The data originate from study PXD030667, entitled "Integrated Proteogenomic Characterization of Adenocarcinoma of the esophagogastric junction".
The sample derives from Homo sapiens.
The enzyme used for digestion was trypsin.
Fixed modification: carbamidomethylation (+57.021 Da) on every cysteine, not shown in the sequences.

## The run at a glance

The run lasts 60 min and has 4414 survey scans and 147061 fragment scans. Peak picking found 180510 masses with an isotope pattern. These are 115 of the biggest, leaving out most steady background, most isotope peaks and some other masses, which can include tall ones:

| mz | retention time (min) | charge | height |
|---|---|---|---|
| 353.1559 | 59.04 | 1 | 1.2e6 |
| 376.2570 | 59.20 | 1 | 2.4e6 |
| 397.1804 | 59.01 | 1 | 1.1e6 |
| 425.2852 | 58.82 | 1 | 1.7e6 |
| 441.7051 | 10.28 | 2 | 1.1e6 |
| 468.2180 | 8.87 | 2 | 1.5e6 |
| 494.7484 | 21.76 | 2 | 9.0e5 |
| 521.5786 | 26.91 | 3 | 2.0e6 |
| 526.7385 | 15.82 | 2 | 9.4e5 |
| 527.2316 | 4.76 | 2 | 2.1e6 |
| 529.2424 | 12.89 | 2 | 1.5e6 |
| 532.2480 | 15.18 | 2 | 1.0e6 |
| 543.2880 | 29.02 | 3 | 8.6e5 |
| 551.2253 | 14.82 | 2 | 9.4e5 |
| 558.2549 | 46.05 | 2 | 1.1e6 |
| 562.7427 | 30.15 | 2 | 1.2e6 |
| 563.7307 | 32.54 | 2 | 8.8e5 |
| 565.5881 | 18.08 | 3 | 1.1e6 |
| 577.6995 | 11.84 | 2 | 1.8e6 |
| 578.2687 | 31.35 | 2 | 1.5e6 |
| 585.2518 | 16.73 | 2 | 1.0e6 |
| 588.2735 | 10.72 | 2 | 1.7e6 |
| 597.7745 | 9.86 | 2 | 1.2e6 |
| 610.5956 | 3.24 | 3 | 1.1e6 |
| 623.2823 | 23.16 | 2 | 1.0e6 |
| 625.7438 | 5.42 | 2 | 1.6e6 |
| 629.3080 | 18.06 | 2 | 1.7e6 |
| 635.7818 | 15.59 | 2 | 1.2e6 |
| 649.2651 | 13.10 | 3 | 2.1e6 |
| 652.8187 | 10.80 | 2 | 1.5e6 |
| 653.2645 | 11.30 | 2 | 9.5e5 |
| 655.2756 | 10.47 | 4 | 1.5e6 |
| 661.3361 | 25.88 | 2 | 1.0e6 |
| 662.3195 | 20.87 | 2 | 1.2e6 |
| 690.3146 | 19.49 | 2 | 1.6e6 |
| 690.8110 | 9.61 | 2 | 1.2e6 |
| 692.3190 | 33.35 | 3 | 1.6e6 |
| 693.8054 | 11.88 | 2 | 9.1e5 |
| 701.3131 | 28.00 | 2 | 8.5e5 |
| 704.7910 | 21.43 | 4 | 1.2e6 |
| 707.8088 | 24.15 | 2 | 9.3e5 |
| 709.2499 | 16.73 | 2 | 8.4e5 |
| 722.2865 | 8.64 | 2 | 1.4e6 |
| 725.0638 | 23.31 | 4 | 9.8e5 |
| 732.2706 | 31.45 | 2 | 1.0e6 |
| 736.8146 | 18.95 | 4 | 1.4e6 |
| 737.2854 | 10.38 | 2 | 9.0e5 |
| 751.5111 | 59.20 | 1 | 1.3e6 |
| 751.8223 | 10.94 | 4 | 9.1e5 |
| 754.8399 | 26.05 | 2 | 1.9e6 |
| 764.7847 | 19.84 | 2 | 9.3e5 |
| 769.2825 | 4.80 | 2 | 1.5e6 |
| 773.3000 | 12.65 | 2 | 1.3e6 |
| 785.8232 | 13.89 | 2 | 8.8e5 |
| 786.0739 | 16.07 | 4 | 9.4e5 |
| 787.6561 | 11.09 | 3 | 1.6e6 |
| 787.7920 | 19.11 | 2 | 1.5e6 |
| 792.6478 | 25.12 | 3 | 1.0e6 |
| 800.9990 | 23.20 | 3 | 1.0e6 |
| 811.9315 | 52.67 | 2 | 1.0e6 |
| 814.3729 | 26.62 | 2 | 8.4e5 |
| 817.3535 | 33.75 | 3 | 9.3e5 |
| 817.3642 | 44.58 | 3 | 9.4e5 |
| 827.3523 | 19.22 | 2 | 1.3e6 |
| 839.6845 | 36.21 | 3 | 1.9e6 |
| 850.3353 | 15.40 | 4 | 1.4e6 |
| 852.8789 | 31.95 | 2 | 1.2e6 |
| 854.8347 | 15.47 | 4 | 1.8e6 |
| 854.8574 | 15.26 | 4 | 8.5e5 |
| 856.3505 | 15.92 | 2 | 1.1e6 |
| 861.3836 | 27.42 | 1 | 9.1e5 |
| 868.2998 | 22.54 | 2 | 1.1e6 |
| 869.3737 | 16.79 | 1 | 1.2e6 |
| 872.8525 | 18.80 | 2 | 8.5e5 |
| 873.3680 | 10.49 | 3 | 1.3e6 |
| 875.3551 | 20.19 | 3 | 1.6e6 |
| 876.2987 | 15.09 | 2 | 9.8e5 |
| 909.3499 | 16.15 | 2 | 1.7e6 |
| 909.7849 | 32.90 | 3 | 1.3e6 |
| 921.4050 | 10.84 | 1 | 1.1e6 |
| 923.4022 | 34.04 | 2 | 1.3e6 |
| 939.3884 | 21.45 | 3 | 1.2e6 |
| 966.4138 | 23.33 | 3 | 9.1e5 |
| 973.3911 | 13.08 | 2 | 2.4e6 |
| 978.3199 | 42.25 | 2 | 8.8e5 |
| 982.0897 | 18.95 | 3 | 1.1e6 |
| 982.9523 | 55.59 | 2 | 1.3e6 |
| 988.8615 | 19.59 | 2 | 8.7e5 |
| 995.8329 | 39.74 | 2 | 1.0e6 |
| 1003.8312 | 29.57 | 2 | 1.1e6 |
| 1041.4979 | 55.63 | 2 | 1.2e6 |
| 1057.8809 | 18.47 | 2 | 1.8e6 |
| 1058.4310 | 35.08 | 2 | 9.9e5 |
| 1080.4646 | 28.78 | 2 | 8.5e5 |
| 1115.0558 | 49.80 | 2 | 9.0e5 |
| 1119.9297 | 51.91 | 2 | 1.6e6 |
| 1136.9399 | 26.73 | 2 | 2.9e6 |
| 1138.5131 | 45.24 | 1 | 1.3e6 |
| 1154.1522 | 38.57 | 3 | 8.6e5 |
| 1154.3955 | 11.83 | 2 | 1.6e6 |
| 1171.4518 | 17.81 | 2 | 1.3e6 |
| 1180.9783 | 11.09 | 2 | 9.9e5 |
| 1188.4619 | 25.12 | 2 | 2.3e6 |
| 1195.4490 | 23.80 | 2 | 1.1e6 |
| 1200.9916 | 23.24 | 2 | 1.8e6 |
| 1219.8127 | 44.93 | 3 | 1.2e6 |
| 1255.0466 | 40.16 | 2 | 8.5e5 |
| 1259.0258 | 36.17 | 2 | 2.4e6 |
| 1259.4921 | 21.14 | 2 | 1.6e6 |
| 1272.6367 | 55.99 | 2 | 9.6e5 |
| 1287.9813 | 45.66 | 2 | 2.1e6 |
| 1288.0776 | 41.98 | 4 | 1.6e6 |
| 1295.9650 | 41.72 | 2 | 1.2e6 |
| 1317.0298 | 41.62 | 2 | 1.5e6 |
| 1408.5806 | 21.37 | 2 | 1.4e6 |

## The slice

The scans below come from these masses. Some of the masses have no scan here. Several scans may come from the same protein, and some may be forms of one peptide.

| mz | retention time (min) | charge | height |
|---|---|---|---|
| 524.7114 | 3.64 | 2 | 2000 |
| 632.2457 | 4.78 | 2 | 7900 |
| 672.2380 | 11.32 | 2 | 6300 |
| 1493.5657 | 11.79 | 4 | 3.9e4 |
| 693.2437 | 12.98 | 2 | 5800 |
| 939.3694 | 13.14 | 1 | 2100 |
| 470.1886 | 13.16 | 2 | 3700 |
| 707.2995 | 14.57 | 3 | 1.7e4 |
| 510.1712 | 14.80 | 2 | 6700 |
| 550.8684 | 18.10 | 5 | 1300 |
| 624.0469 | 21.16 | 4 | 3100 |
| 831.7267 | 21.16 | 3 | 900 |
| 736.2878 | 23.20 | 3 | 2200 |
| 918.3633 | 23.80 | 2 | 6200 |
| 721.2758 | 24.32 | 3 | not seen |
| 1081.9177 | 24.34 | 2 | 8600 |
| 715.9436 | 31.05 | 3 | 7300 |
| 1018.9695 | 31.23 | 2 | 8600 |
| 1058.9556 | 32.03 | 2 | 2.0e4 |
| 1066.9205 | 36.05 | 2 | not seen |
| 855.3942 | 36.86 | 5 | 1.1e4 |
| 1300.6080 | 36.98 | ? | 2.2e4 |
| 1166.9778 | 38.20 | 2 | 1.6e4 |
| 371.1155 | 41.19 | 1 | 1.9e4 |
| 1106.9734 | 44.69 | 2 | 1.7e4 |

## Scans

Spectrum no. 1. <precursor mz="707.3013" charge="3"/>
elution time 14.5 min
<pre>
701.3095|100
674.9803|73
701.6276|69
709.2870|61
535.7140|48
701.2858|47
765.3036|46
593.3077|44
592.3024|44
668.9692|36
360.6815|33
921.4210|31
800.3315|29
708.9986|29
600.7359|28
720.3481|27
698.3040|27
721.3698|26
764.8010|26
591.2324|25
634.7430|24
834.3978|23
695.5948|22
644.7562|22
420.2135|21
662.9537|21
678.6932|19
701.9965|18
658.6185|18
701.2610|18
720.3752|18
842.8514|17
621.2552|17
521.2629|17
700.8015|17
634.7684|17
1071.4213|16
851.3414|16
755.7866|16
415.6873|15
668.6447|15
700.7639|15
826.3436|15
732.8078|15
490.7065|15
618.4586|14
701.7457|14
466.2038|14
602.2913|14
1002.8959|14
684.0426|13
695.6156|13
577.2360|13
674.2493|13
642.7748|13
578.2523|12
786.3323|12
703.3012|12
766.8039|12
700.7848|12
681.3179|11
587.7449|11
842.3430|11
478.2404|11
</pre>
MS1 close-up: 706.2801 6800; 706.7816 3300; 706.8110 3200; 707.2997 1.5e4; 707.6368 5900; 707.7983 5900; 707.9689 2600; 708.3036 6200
Peak labels: 360.6815 = y7++ | 420.2135 = y4 | 521.2629 = y5 | 535.7140 = b8++ | 591.2324 = b9-H2O++ | 592.3024 = y6 | 634.7430 = b10-H2O++ | 700.7848 = b11++ | 701.3095 = precursor-H2O+++ | 701.6276 = precursor-NH3+++ | 720.3752 = y7 | 732.8078 = y14-H3PO4++ | 755.7866 = b12-H2O++ | 764.8010 = b12++ | 765.3036 = b12++ isotope | 800.3315 = b13++ | 834.3978 = y8 | 842.3430 = b14-NH3++ | 842.8514 = b14-NH3++ isotope | 921.4210 = y9
Peptide call: KRSWSS[Phospho]EEESNQATGTSR (40%) or KRSWS[Phospho]SEEESNQATGTSR (30%) or KRS[Phospho]WSSEEESNQATGTSR (20%)
These differ only in where the modification sits.

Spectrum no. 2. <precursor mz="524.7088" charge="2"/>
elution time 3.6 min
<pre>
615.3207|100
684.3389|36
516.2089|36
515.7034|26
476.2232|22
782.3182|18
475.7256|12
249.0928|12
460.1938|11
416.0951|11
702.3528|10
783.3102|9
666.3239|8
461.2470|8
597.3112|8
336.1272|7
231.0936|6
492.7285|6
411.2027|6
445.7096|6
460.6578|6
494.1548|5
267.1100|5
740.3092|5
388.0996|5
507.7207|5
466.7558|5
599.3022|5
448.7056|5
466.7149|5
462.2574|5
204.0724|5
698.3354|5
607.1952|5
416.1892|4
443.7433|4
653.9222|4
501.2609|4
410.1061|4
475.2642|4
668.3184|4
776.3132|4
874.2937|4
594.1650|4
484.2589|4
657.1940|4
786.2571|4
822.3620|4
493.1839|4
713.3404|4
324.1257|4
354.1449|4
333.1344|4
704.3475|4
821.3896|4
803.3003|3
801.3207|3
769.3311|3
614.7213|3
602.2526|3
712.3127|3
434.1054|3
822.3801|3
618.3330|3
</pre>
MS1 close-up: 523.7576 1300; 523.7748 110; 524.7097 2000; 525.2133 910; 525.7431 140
Peak labels: 267.1100 = b2 | 336.1272 = b3-H3PO4 | 411.2027 = y9-H3PO4++ | 416.0951 = b3-H2O | 434.1054 = b3 | 460.1938 = y9++ | 461.2470 = y5 | 475.7256 = precursor-H3PO4++ | 515.7034 = precursor-H2O++ | 516.2089 = precursor-NH3++ | 597.3112 = y7-H2O | 615.3207 = y7 | 657.1940 = b6-H2O | 684.3389 = y8-H3PO4 | 782.3182 = y8 | 821.3896 = y9-H3PO4
Peptide call: EHS[Phospho]PGSGAAR (99%)

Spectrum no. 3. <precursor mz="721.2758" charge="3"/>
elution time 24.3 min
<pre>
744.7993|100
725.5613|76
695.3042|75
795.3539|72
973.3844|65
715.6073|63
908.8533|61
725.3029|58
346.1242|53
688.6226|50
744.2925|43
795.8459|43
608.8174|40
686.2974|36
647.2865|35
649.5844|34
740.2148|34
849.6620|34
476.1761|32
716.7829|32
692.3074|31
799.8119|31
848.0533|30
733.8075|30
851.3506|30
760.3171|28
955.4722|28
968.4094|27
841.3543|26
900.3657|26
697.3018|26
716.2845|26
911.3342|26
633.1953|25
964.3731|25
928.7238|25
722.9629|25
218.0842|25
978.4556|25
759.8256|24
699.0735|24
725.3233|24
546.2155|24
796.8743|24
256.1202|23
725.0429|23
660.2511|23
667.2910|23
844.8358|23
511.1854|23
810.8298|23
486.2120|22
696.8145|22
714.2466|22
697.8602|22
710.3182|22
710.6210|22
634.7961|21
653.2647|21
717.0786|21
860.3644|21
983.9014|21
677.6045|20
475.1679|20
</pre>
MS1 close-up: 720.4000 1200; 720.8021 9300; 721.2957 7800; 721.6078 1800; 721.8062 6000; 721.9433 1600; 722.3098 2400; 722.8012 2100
Peak labels: 346.1242 = b3 | 475.1679 = b4 | 688.6226 = precursor-H3PO4+++ | 695.3042 = y12-H3PO4++ | 714.2466 = b7-H2O | 715.6073 = precursor-NH3+++ | 725.3029 = y5 | 744.2925 = y12++ | 759.8256 = y13-H3PO4++ | 795.3539 = y14-H3PO4++ | 799.8119 = y13-H2O++ | 908.8533 = y15++ | 964.3731 = y16-H2O++ | 968.4094 = y7 | 973.3844 = y16++
Peptide call: TDEEAEGPYSDNEM[Oxidation]LT[Phospho]HK (65%) or TDEEAEGPYS[Phospho]DNEM[Oxidation]LTHK (25%)
These differ only in where the modification sits.

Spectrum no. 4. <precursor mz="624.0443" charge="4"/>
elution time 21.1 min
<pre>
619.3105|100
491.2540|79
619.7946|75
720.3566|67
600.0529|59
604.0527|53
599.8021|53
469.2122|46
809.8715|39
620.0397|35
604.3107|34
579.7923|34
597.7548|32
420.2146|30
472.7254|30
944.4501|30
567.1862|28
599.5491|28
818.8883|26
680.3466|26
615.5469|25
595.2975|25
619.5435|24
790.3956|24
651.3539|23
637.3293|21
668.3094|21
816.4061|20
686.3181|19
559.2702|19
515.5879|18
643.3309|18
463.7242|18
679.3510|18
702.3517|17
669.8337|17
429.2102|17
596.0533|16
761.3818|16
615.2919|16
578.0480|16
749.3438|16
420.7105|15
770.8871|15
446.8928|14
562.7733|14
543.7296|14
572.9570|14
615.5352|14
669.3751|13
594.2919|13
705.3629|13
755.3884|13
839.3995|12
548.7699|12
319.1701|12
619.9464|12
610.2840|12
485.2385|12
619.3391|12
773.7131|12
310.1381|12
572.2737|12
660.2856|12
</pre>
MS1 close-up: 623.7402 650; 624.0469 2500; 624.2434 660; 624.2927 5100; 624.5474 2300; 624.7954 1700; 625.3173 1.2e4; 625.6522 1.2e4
Peak labels: 319.1701 = y3 | 420.2146 = y4 | 429.2102 = y8++ | 463.7242 = y9-H2O++ | 469.2122 = b4-H3PO4 | 472.7254 = y9++ | 491.2540 = y5 | 562.7733 = b10-H3PO4++ | 567.1862 = b4 | 572.9570 = y16+++ | 579.7923 = y11++ | 599.5491 = precursor-H3PO4++++ | 599.8021 = precursor-H3PO4++++ isotope | 600.0529 = precursor-H3PO4++++ 2nd isotope | 619.3105 = y6 | 619.5435 = precursor-H2O++++ | 619.7946 = precursor-NH3++++ | 620.0397 = precursor-NH3++++ isotope | 668.3094 = b11++ | 669.8337 = b12-H3PO4++ | 679.3510 = b6-H3PO4 | 702.3517 = y7-H2O | 720.3566 = y7 | 790.3956 = y15++ | 809.8715 = b14-H2O++ | 816.4061 = b7-H3PO4 | 818.8883 = b14++ | 839.3995 = y8-H2O | 944.4501 = y9
Peptide call: DRQS[Phospho]PLHGNHITISHTQATGSR (99%)

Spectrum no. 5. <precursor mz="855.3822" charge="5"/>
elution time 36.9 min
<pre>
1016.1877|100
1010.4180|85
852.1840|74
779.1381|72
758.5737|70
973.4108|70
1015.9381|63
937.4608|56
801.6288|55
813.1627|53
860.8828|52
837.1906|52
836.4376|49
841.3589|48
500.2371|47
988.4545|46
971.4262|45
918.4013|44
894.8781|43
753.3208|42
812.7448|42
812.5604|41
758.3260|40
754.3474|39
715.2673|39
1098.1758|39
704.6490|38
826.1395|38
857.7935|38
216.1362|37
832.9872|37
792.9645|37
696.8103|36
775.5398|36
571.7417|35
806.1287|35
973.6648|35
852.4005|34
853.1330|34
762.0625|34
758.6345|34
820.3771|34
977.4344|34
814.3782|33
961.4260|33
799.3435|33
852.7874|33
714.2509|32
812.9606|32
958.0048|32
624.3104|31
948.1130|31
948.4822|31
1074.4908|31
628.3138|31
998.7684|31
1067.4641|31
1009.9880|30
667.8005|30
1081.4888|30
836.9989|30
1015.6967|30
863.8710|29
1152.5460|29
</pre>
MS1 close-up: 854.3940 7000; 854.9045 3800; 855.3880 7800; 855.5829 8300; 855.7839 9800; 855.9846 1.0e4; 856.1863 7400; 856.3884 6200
Peak labels: 216.1362 = b2 | 667.8005 = y11++ | 860.8828 = y15++ | 918.4013 = b26+++ | 961.4260 = b27+++ | 1074.4908 = y9
Peptide call: SKPAPSESAGY[Phospho]GIPLKDGDEKTDEEAEGPYSDNEMLTHK (30%) or SKPAPS[Phospho]ESAGYGIPLKDGDEKTDEEAEGPYSDNEMLTHK (10%) or S[Phospho]KPAPSESAGYGIPLKDGDEKTDEEAEGPYSDNEMLTHK (10%) or SKPAPSES[Phospho]AGYGIPLKDGDEKTDEEAEGPYSDNEMLTHK (10%) or another sequence or form (40%)
These differ only in where the modification sits.

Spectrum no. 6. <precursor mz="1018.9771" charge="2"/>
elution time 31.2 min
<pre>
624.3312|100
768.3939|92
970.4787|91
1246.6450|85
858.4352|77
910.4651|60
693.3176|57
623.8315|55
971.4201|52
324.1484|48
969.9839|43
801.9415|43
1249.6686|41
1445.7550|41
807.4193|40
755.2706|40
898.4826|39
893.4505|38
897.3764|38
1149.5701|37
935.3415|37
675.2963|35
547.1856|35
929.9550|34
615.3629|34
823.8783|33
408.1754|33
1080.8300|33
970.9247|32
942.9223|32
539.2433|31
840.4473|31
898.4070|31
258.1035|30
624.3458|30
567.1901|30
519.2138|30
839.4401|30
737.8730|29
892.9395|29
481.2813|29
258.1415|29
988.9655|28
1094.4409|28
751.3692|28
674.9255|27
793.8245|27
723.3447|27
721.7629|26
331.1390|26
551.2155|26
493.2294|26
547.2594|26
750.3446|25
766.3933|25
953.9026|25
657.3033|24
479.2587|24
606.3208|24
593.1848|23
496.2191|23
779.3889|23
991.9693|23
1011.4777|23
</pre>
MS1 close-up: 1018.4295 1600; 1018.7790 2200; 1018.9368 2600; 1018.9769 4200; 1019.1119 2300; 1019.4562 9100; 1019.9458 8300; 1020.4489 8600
Peak labels: 479.2587 = int(PPAAAA) | 623.8315 = y13++ | 693.3176 = b8-H3PO4 | 751.3692 = y7-NH3 | 766.3933 = y16++ | 768.3939 = y7 | 839.4401 = y8 | 840.4473 = y8 isotope | 858.4352 = y18++ | 892.9395 = y19-H3PO4++ | 893.4505 = y9-NH3 | 910.4651 = y9 | 969.9839 = precursor-H3PO4++ | 970.4787 = precursor-H3PO4++ isotope | 1246.6450 = y13
Peptide call: GPS[Phospho]PSSPTPPAAAAPAEQAPR (70%) or GPSPS[Phospho]SPTPPAAAAPAEQAPR (10%) or GPSPSS[Phospho]PTPPAAAAPAEQAPR (5%)
These differ only in where the modification sits.

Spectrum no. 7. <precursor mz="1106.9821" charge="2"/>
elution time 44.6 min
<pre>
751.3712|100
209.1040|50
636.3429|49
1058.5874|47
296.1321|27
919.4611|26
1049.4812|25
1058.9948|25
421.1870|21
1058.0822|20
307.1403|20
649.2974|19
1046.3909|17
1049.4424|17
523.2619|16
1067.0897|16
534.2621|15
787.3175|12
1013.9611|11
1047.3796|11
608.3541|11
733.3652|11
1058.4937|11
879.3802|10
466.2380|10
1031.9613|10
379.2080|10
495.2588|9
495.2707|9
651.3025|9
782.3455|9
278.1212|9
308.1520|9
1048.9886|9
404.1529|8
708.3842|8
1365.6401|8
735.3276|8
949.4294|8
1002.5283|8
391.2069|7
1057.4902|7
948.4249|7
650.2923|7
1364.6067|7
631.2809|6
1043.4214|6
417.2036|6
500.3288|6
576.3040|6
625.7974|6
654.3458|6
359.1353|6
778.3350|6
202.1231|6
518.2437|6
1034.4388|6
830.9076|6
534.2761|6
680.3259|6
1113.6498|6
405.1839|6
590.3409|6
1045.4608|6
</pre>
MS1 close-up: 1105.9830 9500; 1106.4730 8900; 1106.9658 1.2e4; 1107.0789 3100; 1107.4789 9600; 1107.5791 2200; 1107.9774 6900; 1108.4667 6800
Peak labels: 209.1040 = b2 | 278.1212 = b3-H2O | 296.1321 = b3 | 307.1403 = y2 | 391.2069 = b4-H2O | 404.1529 = y3-NH3 | 421.1870 = y3 | 466.2380 = b5 | 523.2619 = b6 | 534.2761 = y4 | 608.3541 = a7 | 631.2809 = y5-H2O | 636.3429 = b7 | 649.2974 = y5 | 733.3652 = b8-H2O | 751.3712 = b8 | 778.3350 = y6 | 879.3802 = y7 | 919.4611 = b10 | 948.4249 = y8-H3PO4 | 949.4294 = y8-H3PO4 isotope | 1046.3909 = y8 | 1049.4424 = y9-H3PO4 | 1364.6067 = y12-H3PO4
Peptide call: AHSLGGLDPAFTS[Phospho]TEDLNCK (70%) or AHSLGGLDPAFT[Phospho]STEDLNCK (20%) or AHSLGGLDPAFTST[Phospho]EDLNCK (5%)
These differ only in where the modification sits.

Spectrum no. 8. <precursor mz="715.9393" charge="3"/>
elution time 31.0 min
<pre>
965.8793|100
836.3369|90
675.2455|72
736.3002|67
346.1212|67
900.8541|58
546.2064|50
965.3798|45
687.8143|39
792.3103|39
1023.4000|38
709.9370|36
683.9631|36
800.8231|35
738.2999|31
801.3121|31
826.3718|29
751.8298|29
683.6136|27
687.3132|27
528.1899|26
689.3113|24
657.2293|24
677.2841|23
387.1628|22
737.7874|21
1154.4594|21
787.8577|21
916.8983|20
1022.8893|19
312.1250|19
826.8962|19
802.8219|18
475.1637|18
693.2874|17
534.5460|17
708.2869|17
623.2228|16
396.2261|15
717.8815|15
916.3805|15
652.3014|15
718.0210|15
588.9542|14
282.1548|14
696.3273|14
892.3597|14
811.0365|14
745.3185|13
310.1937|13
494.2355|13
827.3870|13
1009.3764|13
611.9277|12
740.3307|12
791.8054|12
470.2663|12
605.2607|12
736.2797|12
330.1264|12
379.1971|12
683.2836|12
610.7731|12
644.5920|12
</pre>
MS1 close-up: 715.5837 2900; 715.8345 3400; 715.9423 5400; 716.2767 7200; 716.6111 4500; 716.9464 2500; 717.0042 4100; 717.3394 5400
Peak labels: 330.1264 = int(EEA) | 346.1212 = b3 | 475.1637 = b4 | 528.1899 = b5-H2O | 546.2064 = b5 | 657.2293 = b6-H2O | 675.2455 = b6 | 683.2836 = precursor-H3PO4+++ | 683.6136 = precursor-H3PO4+++ isotope | 687.3132 = y12-H3PO4++ | 687.8143 = y12-H3PO4++ isotope | 709.9370 = precursor-H2O+++ | 736.3002 = y12++ | 751.8298 = y13-H3PO4++ | 791.8054 = y13-H2O++ | 792.3103 = y13-NH3++ | 800.8231 = y13++ | 836.3369 = y14++ | 892.3597 = y15-NH3++ | 900.8541 = y15++ | 916.3805 = y16-H3PO4++ | 965.3798 = y16++ | 965.8793 = y16++ isotope | 1022.8893 = y17++ | 1023.4000 = y17++ isotope | 1154.4594 = y9
Peptide call: TDEEAEGPYSDNEMLT[Phospho]HK (55%) or TDEEAEGPYS[Phospho]DNEMLTHK (35%) or another sequence or form (10%)
These differ only in where the modification sits.

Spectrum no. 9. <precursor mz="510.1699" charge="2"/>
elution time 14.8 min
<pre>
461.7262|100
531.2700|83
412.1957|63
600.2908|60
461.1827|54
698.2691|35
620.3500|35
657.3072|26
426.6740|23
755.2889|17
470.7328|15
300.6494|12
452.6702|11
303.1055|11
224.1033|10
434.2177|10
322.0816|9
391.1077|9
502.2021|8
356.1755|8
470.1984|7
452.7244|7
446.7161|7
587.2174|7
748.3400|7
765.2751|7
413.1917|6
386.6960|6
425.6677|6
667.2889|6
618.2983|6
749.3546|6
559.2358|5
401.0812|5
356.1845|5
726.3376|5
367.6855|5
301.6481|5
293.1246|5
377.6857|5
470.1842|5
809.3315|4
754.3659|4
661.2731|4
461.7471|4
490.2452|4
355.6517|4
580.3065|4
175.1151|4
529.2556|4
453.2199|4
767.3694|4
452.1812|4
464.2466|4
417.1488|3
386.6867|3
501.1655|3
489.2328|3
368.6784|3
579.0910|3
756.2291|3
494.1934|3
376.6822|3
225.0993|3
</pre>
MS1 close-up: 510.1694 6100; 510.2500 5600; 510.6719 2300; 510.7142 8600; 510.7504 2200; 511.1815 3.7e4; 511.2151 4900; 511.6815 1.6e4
Peak labels: 224.1033 = b3-H3PO4 | 300.6494 = y5-H3PO4++ | 322.0816 = b3 | 377.6857 = y7-H3PO4++ | 426.6740 = y7++ | 434.2177 = y3 | 461.1827 = precursor-H3PO4++ | 501.1655 = precursor-H2O++ | 531.2700 = y4 | 587.2174 = b6-H3PO4 | 600.2908 = y5-H3PO4 | 657.3072 = y6-H3PO4 | 698.2691 = y5 | 754.3659 = y7-H3PO4 | 755.2889 = y6
Peptide call: S[Phospho]PGS[Phospho]PVCR (99%)

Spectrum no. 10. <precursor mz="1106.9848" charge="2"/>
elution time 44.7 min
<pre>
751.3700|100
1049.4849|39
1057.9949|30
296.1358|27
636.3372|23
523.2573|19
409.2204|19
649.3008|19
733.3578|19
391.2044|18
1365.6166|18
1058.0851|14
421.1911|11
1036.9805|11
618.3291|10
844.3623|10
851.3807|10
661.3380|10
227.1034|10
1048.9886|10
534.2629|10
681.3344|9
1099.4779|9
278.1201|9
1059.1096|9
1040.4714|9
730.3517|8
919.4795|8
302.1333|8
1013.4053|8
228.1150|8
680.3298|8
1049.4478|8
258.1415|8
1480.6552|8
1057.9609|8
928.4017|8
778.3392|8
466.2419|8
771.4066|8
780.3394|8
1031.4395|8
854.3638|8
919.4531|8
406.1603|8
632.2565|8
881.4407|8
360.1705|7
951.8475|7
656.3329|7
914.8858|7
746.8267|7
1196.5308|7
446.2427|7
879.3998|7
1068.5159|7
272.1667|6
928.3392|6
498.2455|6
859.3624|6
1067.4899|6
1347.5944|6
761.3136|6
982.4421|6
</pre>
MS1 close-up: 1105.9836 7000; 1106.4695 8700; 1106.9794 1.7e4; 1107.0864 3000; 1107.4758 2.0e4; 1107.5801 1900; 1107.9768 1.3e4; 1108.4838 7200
Peak labels: 278.1201 = b3-H2O | 296.1358 = b3 | 391.2044 = b4-H2O | 409.2204 = b4 | 421.1911 = y3 | 466.2419 = b5 | 523.2573 = b6 | 534.2629 = y4 | 618.3291 = b7-H2O | 636.3372 = b7 | 649.3008 = y5 | 733.3578 = b8-H2O | 751.3700 = b8 | 761.3136 = y6-NH3 | 778.3392 = y6 | 879.3998 = y7 | 919.4531 = b10 | 1049.4478 = y9-H3PO4 | 1057.9949 = precursor-H3PO4++ | 1196.5308 = y10-H3PO4
Peptide call: AHSLGGLDPAFTS[Phospho]TEDLNCK (55%) or AHSLGGLDPAFT[Phospho]STEDLNCK (35%) or AHSLGGLDPAFTST[Phospho]EDLNCK (5%)
These differ only in where the modification sits.

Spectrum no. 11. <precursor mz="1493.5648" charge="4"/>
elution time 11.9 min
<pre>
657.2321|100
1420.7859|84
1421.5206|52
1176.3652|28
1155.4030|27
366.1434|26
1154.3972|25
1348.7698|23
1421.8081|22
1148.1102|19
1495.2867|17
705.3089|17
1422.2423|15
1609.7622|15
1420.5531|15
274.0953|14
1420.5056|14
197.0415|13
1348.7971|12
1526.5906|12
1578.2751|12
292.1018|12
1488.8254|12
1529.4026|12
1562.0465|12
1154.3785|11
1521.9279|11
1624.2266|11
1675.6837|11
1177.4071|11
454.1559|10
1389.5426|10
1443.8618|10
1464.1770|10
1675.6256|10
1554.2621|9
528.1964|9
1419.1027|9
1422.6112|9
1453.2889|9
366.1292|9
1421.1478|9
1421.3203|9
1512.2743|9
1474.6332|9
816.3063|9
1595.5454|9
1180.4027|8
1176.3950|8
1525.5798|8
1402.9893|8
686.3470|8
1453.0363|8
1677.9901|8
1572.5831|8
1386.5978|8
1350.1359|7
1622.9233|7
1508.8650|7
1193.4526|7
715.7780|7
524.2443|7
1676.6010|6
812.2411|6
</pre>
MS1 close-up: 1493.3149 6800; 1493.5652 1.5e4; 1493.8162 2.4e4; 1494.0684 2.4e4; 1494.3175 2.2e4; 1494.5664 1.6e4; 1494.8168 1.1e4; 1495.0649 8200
Peak labels: -
Peptide call: none found

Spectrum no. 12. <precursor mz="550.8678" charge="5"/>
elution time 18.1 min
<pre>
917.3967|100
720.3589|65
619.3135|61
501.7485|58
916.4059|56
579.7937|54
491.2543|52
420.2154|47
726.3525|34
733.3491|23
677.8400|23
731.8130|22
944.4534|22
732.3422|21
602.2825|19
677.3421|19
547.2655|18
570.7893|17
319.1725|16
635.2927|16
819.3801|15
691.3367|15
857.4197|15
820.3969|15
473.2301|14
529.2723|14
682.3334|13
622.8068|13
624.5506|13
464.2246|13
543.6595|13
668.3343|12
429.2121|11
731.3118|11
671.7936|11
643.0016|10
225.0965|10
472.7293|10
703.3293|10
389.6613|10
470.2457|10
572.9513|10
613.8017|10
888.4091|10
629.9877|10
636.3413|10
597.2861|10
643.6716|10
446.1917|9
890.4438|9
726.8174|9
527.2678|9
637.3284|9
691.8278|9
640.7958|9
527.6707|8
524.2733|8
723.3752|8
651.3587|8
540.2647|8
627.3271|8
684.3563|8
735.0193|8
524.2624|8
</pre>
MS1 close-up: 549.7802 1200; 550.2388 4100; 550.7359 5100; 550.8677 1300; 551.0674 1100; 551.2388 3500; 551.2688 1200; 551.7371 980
Against scan 4, the neutral mass is about 257.15 Da heavier. The peaks in common include scan 4's y5, y6, y7, y8++, y9, y9++, y11++ and y16+++.
Peak labels: 225.0965 = int(SH) | 319.1725 = y3 | 420.2154 = y4 | 429.2121 = y8++ | 464.2246 = y9-NH3++ | 470.2457 = y13+++ | 472.7293 = y9++ | 491.2543 = y5 | 527.2678 = y15+++ | 529.2723 = b4 | 547.2655 = precursor-H2O^5 | 570.7893 = y11-H2O++ | 572.9513 = y16+++ | 579.7937 = y11++ | 602.2825 = y6-NH3 | 619.3135 = y6 | 622.8068 = b11-H3PO4++ | 627.3271 = y12-H2O++ | 636.3413 = y12++ | 643.0016 = y18+++ | 671.7936 = b11++ | 691.3367 = b12-H3PO4++ | 703.3293 = y7-NH3 | 720.3589 = y7 | 726.3525 = b6-H3PO4 | 731.3118 = b12-H2O++ | 731.8130 = b12-NH3++ | 857.4197 = y8 | 944.4534 = y9
Peptide call: EKDRQS[Phospho]PLHGNHITISHTQATGSR (99%)

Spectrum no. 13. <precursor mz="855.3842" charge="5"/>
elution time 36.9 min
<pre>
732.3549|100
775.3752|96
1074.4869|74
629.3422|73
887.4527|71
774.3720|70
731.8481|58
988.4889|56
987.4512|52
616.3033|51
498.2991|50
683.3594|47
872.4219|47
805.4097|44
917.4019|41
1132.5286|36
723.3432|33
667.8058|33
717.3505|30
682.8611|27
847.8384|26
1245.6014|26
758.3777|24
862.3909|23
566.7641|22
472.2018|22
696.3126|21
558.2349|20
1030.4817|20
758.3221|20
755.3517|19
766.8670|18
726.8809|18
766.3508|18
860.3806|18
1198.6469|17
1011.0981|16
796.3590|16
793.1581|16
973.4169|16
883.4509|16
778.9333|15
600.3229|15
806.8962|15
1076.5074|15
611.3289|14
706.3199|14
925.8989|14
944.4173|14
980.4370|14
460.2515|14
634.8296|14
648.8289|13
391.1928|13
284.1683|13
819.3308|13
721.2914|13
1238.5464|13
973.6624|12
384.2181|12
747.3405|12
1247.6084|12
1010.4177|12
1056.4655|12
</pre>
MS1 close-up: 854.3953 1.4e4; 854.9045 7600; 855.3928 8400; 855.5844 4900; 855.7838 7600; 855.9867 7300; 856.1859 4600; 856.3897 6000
Peak labels: 284.1683 = y2 | 384.2181 = b4 | 391.1928 = int(GYGI) | 472.2018 = int(PSESA) | 498.2991 = y4 | 566.7641 = b12++ | 611.3289 = y5-H2O | 629.3422 = y5 | 667.8058 = y11++ | 696.3126 = y12++ | 758.3777 = y6 | 796.3590 = y14++ | 872.4219 = y7 | 980.4370 = b28+++ | 987.4512 = y8 | 1056.4655 = y9-H2O | 1074.4869 = y9 | 1132.5286 = b12 | 1245.6014 = b13
Peptide call: SKPAPSESAGYGIPLKDGDEKT[Phospho]DEEAEGPYSDNEMLTHK (80%) or another sequence or form (20%)

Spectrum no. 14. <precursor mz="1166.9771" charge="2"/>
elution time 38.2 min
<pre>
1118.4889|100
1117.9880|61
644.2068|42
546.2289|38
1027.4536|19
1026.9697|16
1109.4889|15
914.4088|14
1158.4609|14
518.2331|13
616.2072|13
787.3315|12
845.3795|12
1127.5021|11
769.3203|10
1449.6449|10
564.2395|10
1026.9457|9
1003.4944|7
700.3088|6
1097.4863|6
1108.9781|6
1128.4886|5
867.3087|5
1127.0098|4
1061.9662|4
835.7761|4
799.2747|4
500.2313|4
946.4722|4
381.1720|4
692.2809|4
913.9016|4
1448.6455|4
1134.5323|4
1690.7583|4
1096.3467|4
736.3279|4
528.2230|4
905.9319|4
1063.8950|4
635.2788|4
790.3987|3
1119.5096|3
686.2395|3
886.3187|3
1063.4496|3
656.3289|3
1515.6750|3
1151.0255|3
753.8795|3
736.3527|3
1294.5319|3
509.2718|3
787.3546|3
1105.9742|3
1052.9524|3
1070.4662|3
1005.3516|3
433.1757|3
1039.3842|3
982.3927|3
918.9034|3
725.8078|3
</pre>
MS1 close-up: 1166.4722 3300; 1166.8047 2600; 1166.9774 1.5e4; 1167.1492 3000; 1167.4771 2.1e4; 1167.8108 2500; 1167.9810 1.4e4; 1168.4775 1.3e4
Peak labels: 518.2331 = int(PEHPG) | 546.2289 = b5-H3PO4 | 616.2072 = a5 | 644.2068 = b5 | 700.3088 = b7-H3PO4 | 736.3527 = y6 | 787.3315 = b8-H3PO4 | 845.3795 = y16++ | 867.3087 = b8-H2O | 913.9016 = y17++ | 946.4722 = y8 | 1003.4944 = y9 | 1026.9457 = y19++ | 1027.4536 = y19++ isotope | 1039.3842 = b10 | 1117.9880 = precursor-H3PO4++ | 1118.4889 = precursor-H3PO4++ isotope | 1134.5323 = y10 | 1158.4609 = precursor-NH3++ | 1448.6455 = y13
Peptide call: [Acetyl]-AS[Phospho]PEHPGSPGCMGPITQCTAR (99%)

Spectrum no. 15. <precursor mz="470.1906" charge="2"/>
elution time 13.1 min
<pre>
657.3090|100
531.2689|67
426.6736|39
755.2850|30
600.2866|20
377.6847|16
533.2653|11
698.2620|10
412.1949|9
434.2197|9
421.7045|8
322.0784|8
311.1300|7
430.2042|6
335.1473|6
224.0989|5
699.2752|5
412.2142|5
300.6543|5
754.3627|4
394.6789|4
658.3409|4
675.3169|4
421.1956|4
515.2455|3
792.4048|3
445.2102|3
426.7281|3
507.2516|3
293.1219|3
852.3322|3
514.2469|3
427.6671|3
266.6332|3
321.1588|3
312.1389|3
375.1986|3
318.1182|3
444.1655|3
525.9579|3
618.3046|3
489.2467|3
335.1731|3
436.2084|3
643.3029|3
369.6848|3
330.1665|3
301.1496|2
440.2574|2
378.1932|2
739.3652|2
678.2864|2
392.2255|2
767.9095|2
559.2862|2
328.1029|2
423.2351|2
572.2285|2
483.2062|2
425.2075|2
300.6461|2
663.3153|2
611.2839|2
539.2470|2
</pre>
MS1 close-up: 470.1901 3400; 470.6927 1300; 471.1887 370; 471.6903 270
Compared with scan 9, this peptide measures about 79.96 Da lighter. The peaks in common include scan 9's y3, y4, y5, y6 and y7++.
Peak labels: 224.0989 = b3-H2O | 300.6461 = y5-H3PO4++ | 311.1300 = b4-H3PO4 | 318.1182 = y2-NH3 | 322.0784 = int(PGS[Phospho]) | 335.1473 = y2 | 377.6847 = y7-H3PO4++ | 421.1956 = precursor-H3PO4++ | 426.6736 = y7++ | 434.2197 = y3 | 507.2516 = b6-H3PO4 | 514.2469 = y4-NH3 | 531.2689 = y4 | 600.2866 = y5-H3PO4 | 657.3090 = y6-H3PO4 | 698.2620 = y5 | 754.3627 = y7-H3PO4 | 755.2850 = y6 | 852.3322 = y7
Peptide call: SPGS[Phospho]PVCR (99%)

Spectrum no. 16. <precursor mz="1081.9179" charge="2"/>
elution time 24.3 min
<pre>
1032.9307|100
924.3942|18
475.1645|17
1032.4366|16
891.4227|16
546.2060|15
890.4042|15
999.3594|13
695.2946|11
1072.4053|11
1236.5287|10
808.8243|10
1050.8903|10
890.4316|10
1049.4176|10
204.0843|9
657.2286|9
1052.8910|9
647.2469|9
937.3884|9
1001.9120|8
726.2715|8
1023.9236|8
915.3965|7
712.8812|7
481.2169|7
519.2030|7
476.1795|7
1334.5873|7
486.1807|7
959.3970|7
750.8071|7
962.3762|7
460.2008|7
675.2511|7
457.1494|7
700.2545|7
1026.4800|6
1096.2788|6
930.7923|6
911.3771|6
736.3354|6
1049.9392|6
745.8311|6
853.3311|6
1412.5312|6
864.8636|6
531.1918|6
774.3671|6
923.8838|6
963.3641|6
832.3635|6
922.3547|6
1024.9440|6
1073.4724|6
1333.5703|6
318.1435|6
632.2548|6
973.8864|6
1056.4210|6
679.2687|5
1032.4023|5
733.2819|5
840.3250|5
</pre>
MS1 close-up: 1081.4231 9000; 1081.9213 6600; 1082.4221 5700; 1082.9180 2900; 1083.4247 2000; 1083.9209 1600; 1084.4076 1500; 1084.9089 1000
Peak labels: 318.1435 = int(GPY) | 457.1494 = b4-H2O | 475.1645 = b4 | 546.2060 = b5 | 657.2286 = b6-H2O | 675.2511 = b6 | 774.3671 = y6 | 808.8243 = y13++ | 924.3942 = y16-H3PO4++ | 999.3594 = b17-H2O++ | 1032.4366 = precursor-H3PO4++ | 1032.9307 = precursor-H3PO4++ isotope | 1049.4176 = precursor-CH4SO++ | 1072.4053 = precursor-H2O++ | 1412.5312 = y11-H2O
Peptide call: TDEEAEGPYS[Phospho]DNEM[Oxidation]LTHK as its M+1 isotope (25%) or TDEEAEGPYSDNEM[Oxidation]LT[Phospho]HK as its M+1 isotope (20%) or TDEEAEGPYS[Phospho]DN[Deamidated]EM[Oxidation]LTHK (5%) or another sequence or form (50%)

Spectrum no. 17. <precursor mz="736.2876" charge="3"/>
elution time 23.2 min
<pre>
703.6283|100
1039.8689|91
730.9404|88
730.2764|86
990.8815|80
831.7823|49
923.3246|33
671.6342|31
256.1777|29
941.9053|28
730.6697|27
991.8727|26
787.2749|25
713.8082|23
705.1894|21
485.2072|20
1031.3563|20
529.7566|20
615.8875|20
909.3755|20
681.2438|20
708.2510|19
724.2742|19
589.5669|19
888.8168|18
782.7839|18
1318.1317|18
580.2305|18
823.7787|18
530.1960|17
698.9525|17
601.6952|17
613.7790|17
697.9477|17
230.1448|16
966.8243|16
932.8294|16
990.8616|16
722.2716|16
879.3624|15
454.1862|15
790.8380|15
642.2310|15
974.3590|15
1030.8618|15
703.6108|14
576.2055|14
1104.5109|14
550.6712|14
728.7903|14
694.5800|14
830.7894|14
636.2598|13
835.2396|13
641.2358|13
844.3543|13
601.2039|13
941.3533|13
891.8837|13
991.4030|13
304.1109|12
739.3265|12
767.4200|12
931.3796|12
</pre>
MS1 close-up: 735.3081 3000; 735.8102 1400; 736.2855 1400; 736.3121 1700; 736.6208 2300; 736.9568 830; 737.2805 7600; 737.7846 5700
Peak labels: -
Peptide call: unknown

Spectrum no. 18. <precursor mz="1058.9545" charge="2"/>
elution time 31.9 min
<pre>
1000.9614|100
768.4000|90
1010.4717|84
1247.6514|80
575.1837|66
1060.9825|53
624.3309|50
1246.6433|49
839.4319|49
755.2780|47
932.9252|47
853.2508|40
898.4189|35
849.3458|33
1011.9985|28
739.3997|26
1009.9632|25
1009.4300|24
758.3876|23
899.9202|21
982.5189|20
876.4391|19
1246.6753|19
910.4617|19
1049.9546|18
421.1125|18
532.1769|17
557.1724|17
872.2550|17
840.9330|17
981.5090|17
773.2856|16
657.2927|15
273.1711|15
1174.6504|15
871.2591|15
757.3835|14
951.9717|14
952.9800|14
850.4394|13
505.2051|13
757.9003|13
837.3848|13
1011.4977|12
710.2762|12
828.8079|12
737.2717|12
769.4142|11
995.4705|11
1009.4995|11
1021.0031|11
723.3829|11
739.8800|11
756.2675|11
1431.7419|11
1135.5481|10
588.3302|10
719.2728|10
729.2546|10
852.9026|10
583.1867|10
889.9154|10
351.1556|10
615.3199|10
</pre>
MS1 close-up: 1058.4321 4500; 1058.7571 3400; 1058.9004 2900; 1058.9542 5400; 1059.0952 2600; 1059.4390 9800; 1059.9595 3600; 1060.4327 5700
Peak labels: 575.1837 = b6-H3PO4 | 615.3199 = y13-NH3++ | 757.3835 = y16-H3PO4++ | 768.4000 = y7 | 773.2856 = b8-H3PO4 | 839.4319 = y8 | 853.2508 = b8-H2O | 871.2591 = b8 | 889.9154 = y18-NH3++ | 898.4189 = y18++ | 910.4617 = y9 | 932.9252 = y19-H3PO4++ | 981.5090 = y10 | 982.5189 = y10 isotope | 1009.9632 = precursor-H3PO4++ | 1049.9546 = precursor-H2O++ | 1246.6433 = y13
Peptide call: GPS[Phospho]PSS[Phospho]PTPPAAAAPAEQAPR (70%) or GPSPS[Phospho]S[Phospho]PTPPAAAAPAEQAPR (15%) or another sequence or form (15%)
These differ only in where the modification sits.

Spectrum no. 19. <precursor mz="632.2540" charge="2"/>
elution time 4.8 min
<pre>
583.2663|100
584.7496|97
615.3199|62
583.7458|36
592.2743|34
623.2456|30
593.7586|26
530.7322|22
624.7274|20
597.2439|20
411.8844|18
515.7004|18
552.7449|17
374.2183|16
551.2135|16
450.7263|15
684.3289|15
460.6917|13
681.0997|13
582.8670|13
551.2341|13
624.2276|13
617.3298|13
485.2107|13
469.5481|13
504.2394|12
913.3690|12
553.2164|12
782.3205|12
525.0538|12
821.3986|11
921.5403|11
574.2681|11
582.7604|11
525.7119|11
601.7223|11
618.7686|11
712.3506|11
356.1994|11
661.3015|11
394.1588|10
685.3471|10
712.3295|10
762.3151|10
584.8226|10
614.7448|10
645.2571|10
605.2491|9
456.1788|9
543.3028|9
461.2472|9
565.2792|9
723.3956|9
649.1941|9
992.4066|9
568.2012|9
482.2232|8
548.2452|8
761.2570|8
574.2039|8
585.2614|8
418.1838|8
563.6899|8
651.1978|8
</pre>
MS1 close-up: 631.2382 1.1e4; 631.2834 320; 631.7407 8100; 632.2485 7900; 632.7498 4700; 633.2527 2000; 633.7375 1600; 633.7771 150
Against scan 2, the neutral mass is about 215.09 Da heavier. Shared peaks include scan 2's y5, y7 and y8. Moved by the same mass: scan 2's b3 to 649.1941 (b6 here).
Peak labels: 374.2183 = y4 | 460.6917 = b11-H3PO4++ | 461.2472 = y5 | 504.2394 = y11-H3PO4++ | 515.7004 = y10-H2O++ | 551.2135 = b6-H3PO4 | 553.2164 = y11++ | 583.2663 = precursor-H3PO4++ | 615.3199 = y7 | 623.2456 = precursor-H2O++ | 649.1941 = b6 | 684.3289 = y8-H3PO4 | 782.3205 = y8 | 821.3986 = y9-H3PO4
Peptide call: ASGEHS[Phospho]PGSGAAR (99%)

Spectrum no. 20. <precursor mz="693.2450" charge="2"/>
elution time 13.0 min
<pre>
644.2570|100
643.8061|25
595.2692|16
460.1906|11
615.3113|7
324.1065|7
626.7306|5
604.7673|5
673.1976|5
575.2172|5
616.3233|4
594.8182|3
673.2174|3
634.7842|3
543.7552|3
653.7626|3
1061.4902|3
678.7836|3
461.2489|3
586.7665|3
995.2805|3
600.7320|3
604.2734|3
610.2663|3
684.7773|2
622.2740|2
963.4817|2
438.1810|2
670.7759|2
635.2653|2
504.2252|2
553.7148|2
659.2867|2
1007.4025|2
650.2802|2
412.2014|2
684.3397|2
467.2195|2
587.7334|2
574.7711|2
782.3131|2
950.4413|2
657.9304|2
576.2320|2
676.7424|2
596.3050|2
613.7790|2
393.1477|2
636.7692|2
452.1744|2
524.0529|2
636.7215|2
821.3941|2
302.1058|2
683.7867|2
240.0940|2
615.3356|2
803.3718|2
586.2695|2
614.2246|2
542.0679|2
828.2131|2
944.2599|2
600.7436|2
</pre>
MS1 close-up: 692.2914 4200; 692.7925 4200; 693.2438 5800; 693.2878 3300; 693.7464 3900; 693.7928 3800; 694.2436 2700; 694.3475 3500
Compared with scan 19, the neutral mass is about 121.98 Da heavier. The peaks in common include that scan's y5, y7 and y8.
Peak labels: 240.0940 = b3-H3PO4 | 460.1906 = y9++ | 461.2489 = y5 | 587.7334 = y12-H3PO4++ | 615.3113 = y7 | 636.7215 = y12++ | 644.2570 = precursor-H3PO4++ | 673.1976 = b6-H3PO4 | 684.3397 = y8-H3PO4 | 782.3131 = y8 | 821.3941 = y9-H3PO4 | 950.4413 = y10-H3PO4
Peptide call: [Acetyl]-AS[Phospho]GEHS[Phospho]PGSGAAR (99%)

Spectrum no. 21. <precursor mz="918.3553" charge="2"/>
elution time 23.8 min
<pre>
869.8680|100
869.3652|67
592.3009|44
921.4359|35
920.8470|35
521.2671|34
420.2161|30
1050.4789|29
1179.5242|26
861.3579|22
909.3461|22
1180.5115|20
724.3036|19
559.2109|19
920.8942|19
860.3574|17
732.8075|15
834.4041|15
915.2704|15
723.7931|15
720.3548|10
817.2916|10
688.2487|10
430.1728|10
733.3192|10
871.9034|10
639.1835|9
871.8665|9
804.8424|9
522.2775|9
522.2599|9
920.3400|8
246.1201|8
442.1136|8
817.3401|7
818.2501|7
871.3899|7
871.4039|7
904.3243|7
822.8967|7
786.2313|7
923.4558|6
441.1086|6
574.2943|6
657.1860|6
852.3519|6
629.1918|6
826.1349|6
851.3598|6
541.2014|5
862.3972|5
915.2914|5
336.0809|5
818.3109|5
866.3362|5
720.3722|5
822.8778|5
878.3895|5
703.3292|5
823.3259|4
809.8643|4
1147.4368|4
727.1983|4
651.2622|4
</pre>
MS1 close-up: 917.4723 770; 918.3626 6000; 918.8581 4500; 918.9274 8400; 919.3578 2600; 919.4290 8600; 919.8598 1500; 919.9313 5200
Peak labels: 246.1201 = a2 | 420.2161 = y4 | 430.1728 = b4-H3PO4 | 521.2671 = y5 | 559.2109 = b5-H3PO4 | 574.2943 = y6-H2O | 592.3009 = y6 | 629.1918 = a5 | 639.1835 = b5-H2O | 657.1860 = b5 | 688.2487 = b6-H3PO4 | 703.3292 = y7-NH3 | 720.3548 = y7 | 732.8075 = y14-H3PO4++ | 786.2313 = b6 | 817.2916 = b7-H3PO4 | 834.4041 = y8 | 866.3362 = y15-NH3++ | 869.3652 = precursor-H3PO4++ | 869.8680 = precursor-H3PO4++ isotope | 904.3243 = b8-H3PO4 | 909.3461 = precursor-H2O++ | 915.2704 = b7 | 921.4359 = y9 | 1050.4789 = y10 | 1179.5242 = y11
Peptide call: SWSS[Phospho]EEESNQATGTSR (45%) or SWS[Phospho]SEEESNQATGTSR (45%) or S[Phospho]WSSEEESNQATGTSR (10%)
These differ only in where the modification sits.

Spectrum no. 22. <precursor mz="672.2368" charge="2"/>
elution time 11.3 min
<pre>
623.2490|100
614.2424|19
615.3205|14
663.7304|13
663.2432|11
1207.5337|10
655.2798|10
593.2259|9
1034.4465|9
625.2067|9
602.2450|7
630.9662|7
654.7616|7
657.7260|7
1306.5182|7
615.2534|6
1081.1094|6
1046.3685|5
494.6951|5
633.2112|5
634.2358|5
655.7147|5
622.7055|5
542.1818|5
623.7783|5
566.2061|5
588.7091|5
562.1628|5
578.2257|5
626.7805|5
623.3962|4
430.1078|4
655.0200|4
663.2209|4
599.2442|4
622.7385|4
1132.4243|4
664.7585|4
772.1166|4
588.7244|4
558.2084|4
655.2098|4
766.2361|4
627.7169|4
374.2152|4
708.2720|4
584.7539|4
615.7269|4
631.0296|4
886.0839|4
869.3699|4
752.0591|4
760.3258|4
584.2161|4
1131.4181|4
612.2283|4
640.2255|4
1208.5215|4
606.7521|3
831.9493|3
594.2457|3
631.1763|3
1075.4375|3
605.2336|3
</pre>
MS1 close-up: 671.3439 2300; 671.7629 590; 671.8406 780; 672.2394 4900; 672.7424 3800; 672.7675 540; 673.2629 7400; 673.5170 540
Peak labels: 374.2152 = y4 | 562.1628 = b5 | 615.3205 = y7 | 623.2490 = precursor-H3PO4++ | 627.7169 = y12-H2O++ | 631.1763 = b6-H3PO4 | 663.2432 = precursor-H2O++ | 663.7304 = precursor-NH3++
Peptide call: AS[Phospho]GEHS[Phospho]PGSGAAR (90%)

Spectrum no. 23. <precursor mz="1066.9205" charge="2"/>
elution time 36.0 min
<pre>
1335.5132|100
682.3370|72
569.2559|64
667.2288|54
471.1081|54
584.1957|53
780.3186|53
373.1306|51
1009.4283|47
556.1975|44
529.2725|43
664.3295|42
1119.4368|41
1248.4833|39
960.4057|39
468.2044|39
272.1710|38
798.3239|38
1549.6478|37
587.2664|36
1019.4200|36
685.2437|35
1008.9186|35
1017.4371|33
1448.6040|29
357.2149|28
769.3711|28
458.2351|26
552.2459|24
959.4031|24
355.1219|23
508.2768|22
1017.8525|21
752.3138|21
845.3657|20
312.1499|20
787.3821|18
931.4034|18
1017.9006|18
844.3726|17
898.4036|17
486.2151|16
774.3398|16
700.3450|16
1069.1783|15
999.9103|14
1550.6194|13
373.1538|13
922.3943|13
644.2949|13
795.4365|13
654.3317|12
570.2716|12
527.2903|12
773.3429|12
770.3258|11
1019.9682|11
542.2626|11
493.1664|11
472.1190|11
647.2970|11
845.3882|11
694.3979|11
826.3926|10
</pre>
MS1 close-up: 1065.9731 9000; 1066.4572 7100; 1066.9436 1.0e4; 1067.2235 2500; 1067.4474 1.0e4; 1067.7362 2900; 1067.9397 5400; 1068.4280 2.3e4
Peak labels: 272.1710 = y2 | 373.1306 = b4-H3PO4 | 458.2351 = y4 | 471.1081 = b4 | 486.2151 = b5-H3PO4 | 529.2725 = y5 | 556.1975 = a5 | 584.1957 = b5 | 587.2664 = b6-H3PO4 | 644.2949 = y6 | 667.2288 = b6-H2O | 685.2437 = b6 | 700.3450 = b7-H3PO4 | 773.3429 = y7 | 780.3186 = b7-H2O | 787.3821 = b8-H3PO4 | 798.3239 = b7 | 844.3726 = y8 | 959.4031 = y9 | 1119.4368 = y10 | 1248.4833 = y11 | 1335.5132 = y12 | 1448.6040 = y13 | 1549.6478 = y14
Peptide call: SSS[Phospho]EITLSECDAEDAGEPR (45%) or SS[Phospho]SEITLSECDAEDAGEPR (30%) or S[Phospho]SSEITLSECDAEDAGEPR (20%)
These differ only in where the modification sits.

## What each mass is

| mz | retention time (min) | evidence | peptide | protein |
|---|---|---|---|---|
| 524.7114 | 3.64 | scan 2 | EHS[Phospho]PGSGAAR | RNPEP |
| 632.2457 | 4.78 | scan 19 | ASGEHS[Phospho]PGSGAAR | RNPEP |
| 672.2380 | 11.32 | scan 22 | AS[Phospho]GEHS[Phospho]PGSGAAR | RNPEP |
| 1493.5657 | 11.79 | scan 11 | unassigned | - |
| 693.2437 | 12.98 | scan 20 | [Acetyl]-AS[Phospho]GEHS[Phospho]PGSGAAR | RNPEP |
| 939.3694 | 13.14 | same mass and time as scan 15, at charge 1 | SPGS[Phospho]PVCR | GLCCI1 |
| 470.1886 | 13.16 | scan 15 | SPGS[Phospho]PVCR | GLCCI1 |
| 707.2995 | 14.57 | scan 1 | KRSWSS[Phospho]EEESNQATGTSR (site uncertain) | FBH1 |
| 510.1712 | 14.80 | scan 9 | S[Phospho]PGS[Phospho]PVCR | GLCCI1 |
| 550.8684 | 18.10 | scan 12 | EKDRQS[Phospho]PLHGNHITISHTQATGSR | GLCCI1 |
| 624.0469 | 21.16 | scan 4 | DRQS[Phospho]PLHGNHITISHTQATGSR | GLCCI1 |
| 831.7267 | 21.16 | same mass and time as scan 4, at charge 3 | DRQS[Phospho]PLHGNHITISHTQATGSR | GLCCI1 |
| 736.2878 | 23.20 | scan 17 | unassigned | - |
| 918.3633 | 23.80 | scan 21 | SWSS[Phospho]EEESNQATGTSR (site uncertain) | FBH1 |
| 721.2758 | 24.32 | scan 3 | TDEEAEGPYSDNEM[Oxidation]LT[Phospho]HK (site uncertain) | REEP3 |
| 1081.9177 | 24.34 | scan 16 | TDEEAEGPYS[Phospho]DNEM[Oxidation]LTHK as its M+1 isotope (only a guess) | REEP3, if the peptide is right |
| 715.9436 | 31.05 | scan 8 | TDEEAEGPYSDNEMLT[Phospho]HK (site uncertain) | REEP3 |
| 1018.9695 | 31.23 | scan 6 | GPS[Phospho]PSSPTPPAAAAPAEQAPR (site uncertain) | GLCCI1 |
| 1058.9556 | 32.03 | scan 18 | GPS[Phospho]PSS[Phospho]PTPPAAAAPAEQAPR (site uncertain) | GLCCI1 |
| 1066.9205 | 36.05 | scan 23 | SSS[Phospho]EITLSECDAEDAGEPR (site uncertain) | SIPA1L3 |
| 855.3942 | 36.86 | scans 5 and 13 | SKPAPSESAGYGIPLKDGDEKT[Phospho]DEEAEGPYSDNEMLTHK (uncertain) | REEP3, if the peptide is right |
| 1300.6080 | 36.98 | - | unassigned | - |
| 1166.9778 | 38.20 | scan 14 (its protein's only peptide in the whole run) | [Acetyl]-AS[Phospho]PEHPGSPGCMGPITQCTAR | SNX20 (rests on one peptide) |
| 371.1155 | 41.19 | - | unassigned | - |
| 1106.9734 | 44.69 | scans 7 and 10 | AHSLGGLDPAFTS[Phospho]TEDLNCK (site uncertain) | SIPA1L3 |

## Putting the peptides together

- Scans 1 and 21: 2 peptides of F-box DNA helicase 1 (FBH1, Q8NFZ0). These scans cover residues 122-139 of its 1043 residues.
- Scans 2, 19, 20 and 22: 2 peptides of Aminopeptidase B (RNPEP, Q9H4A4). These scans cover residues 2-14 of its 650 residues.
- Scans 4, 6, 9, 12, 15 and 18: 4 peptides of Glucocorticoid-induced transcript 1 protein (GLCCI1, Q86VQ1). These scans cover residues 103-123, 145-152 and 253-276 of its 547 residues.
- Scans 7, 10 and 23: 2 peptides of Signal-induced proliferation-associated 1-like protein 3 (SIPA1L3, O60292). These scans cover residues 170-188 and 389-408 of its 1781 residues.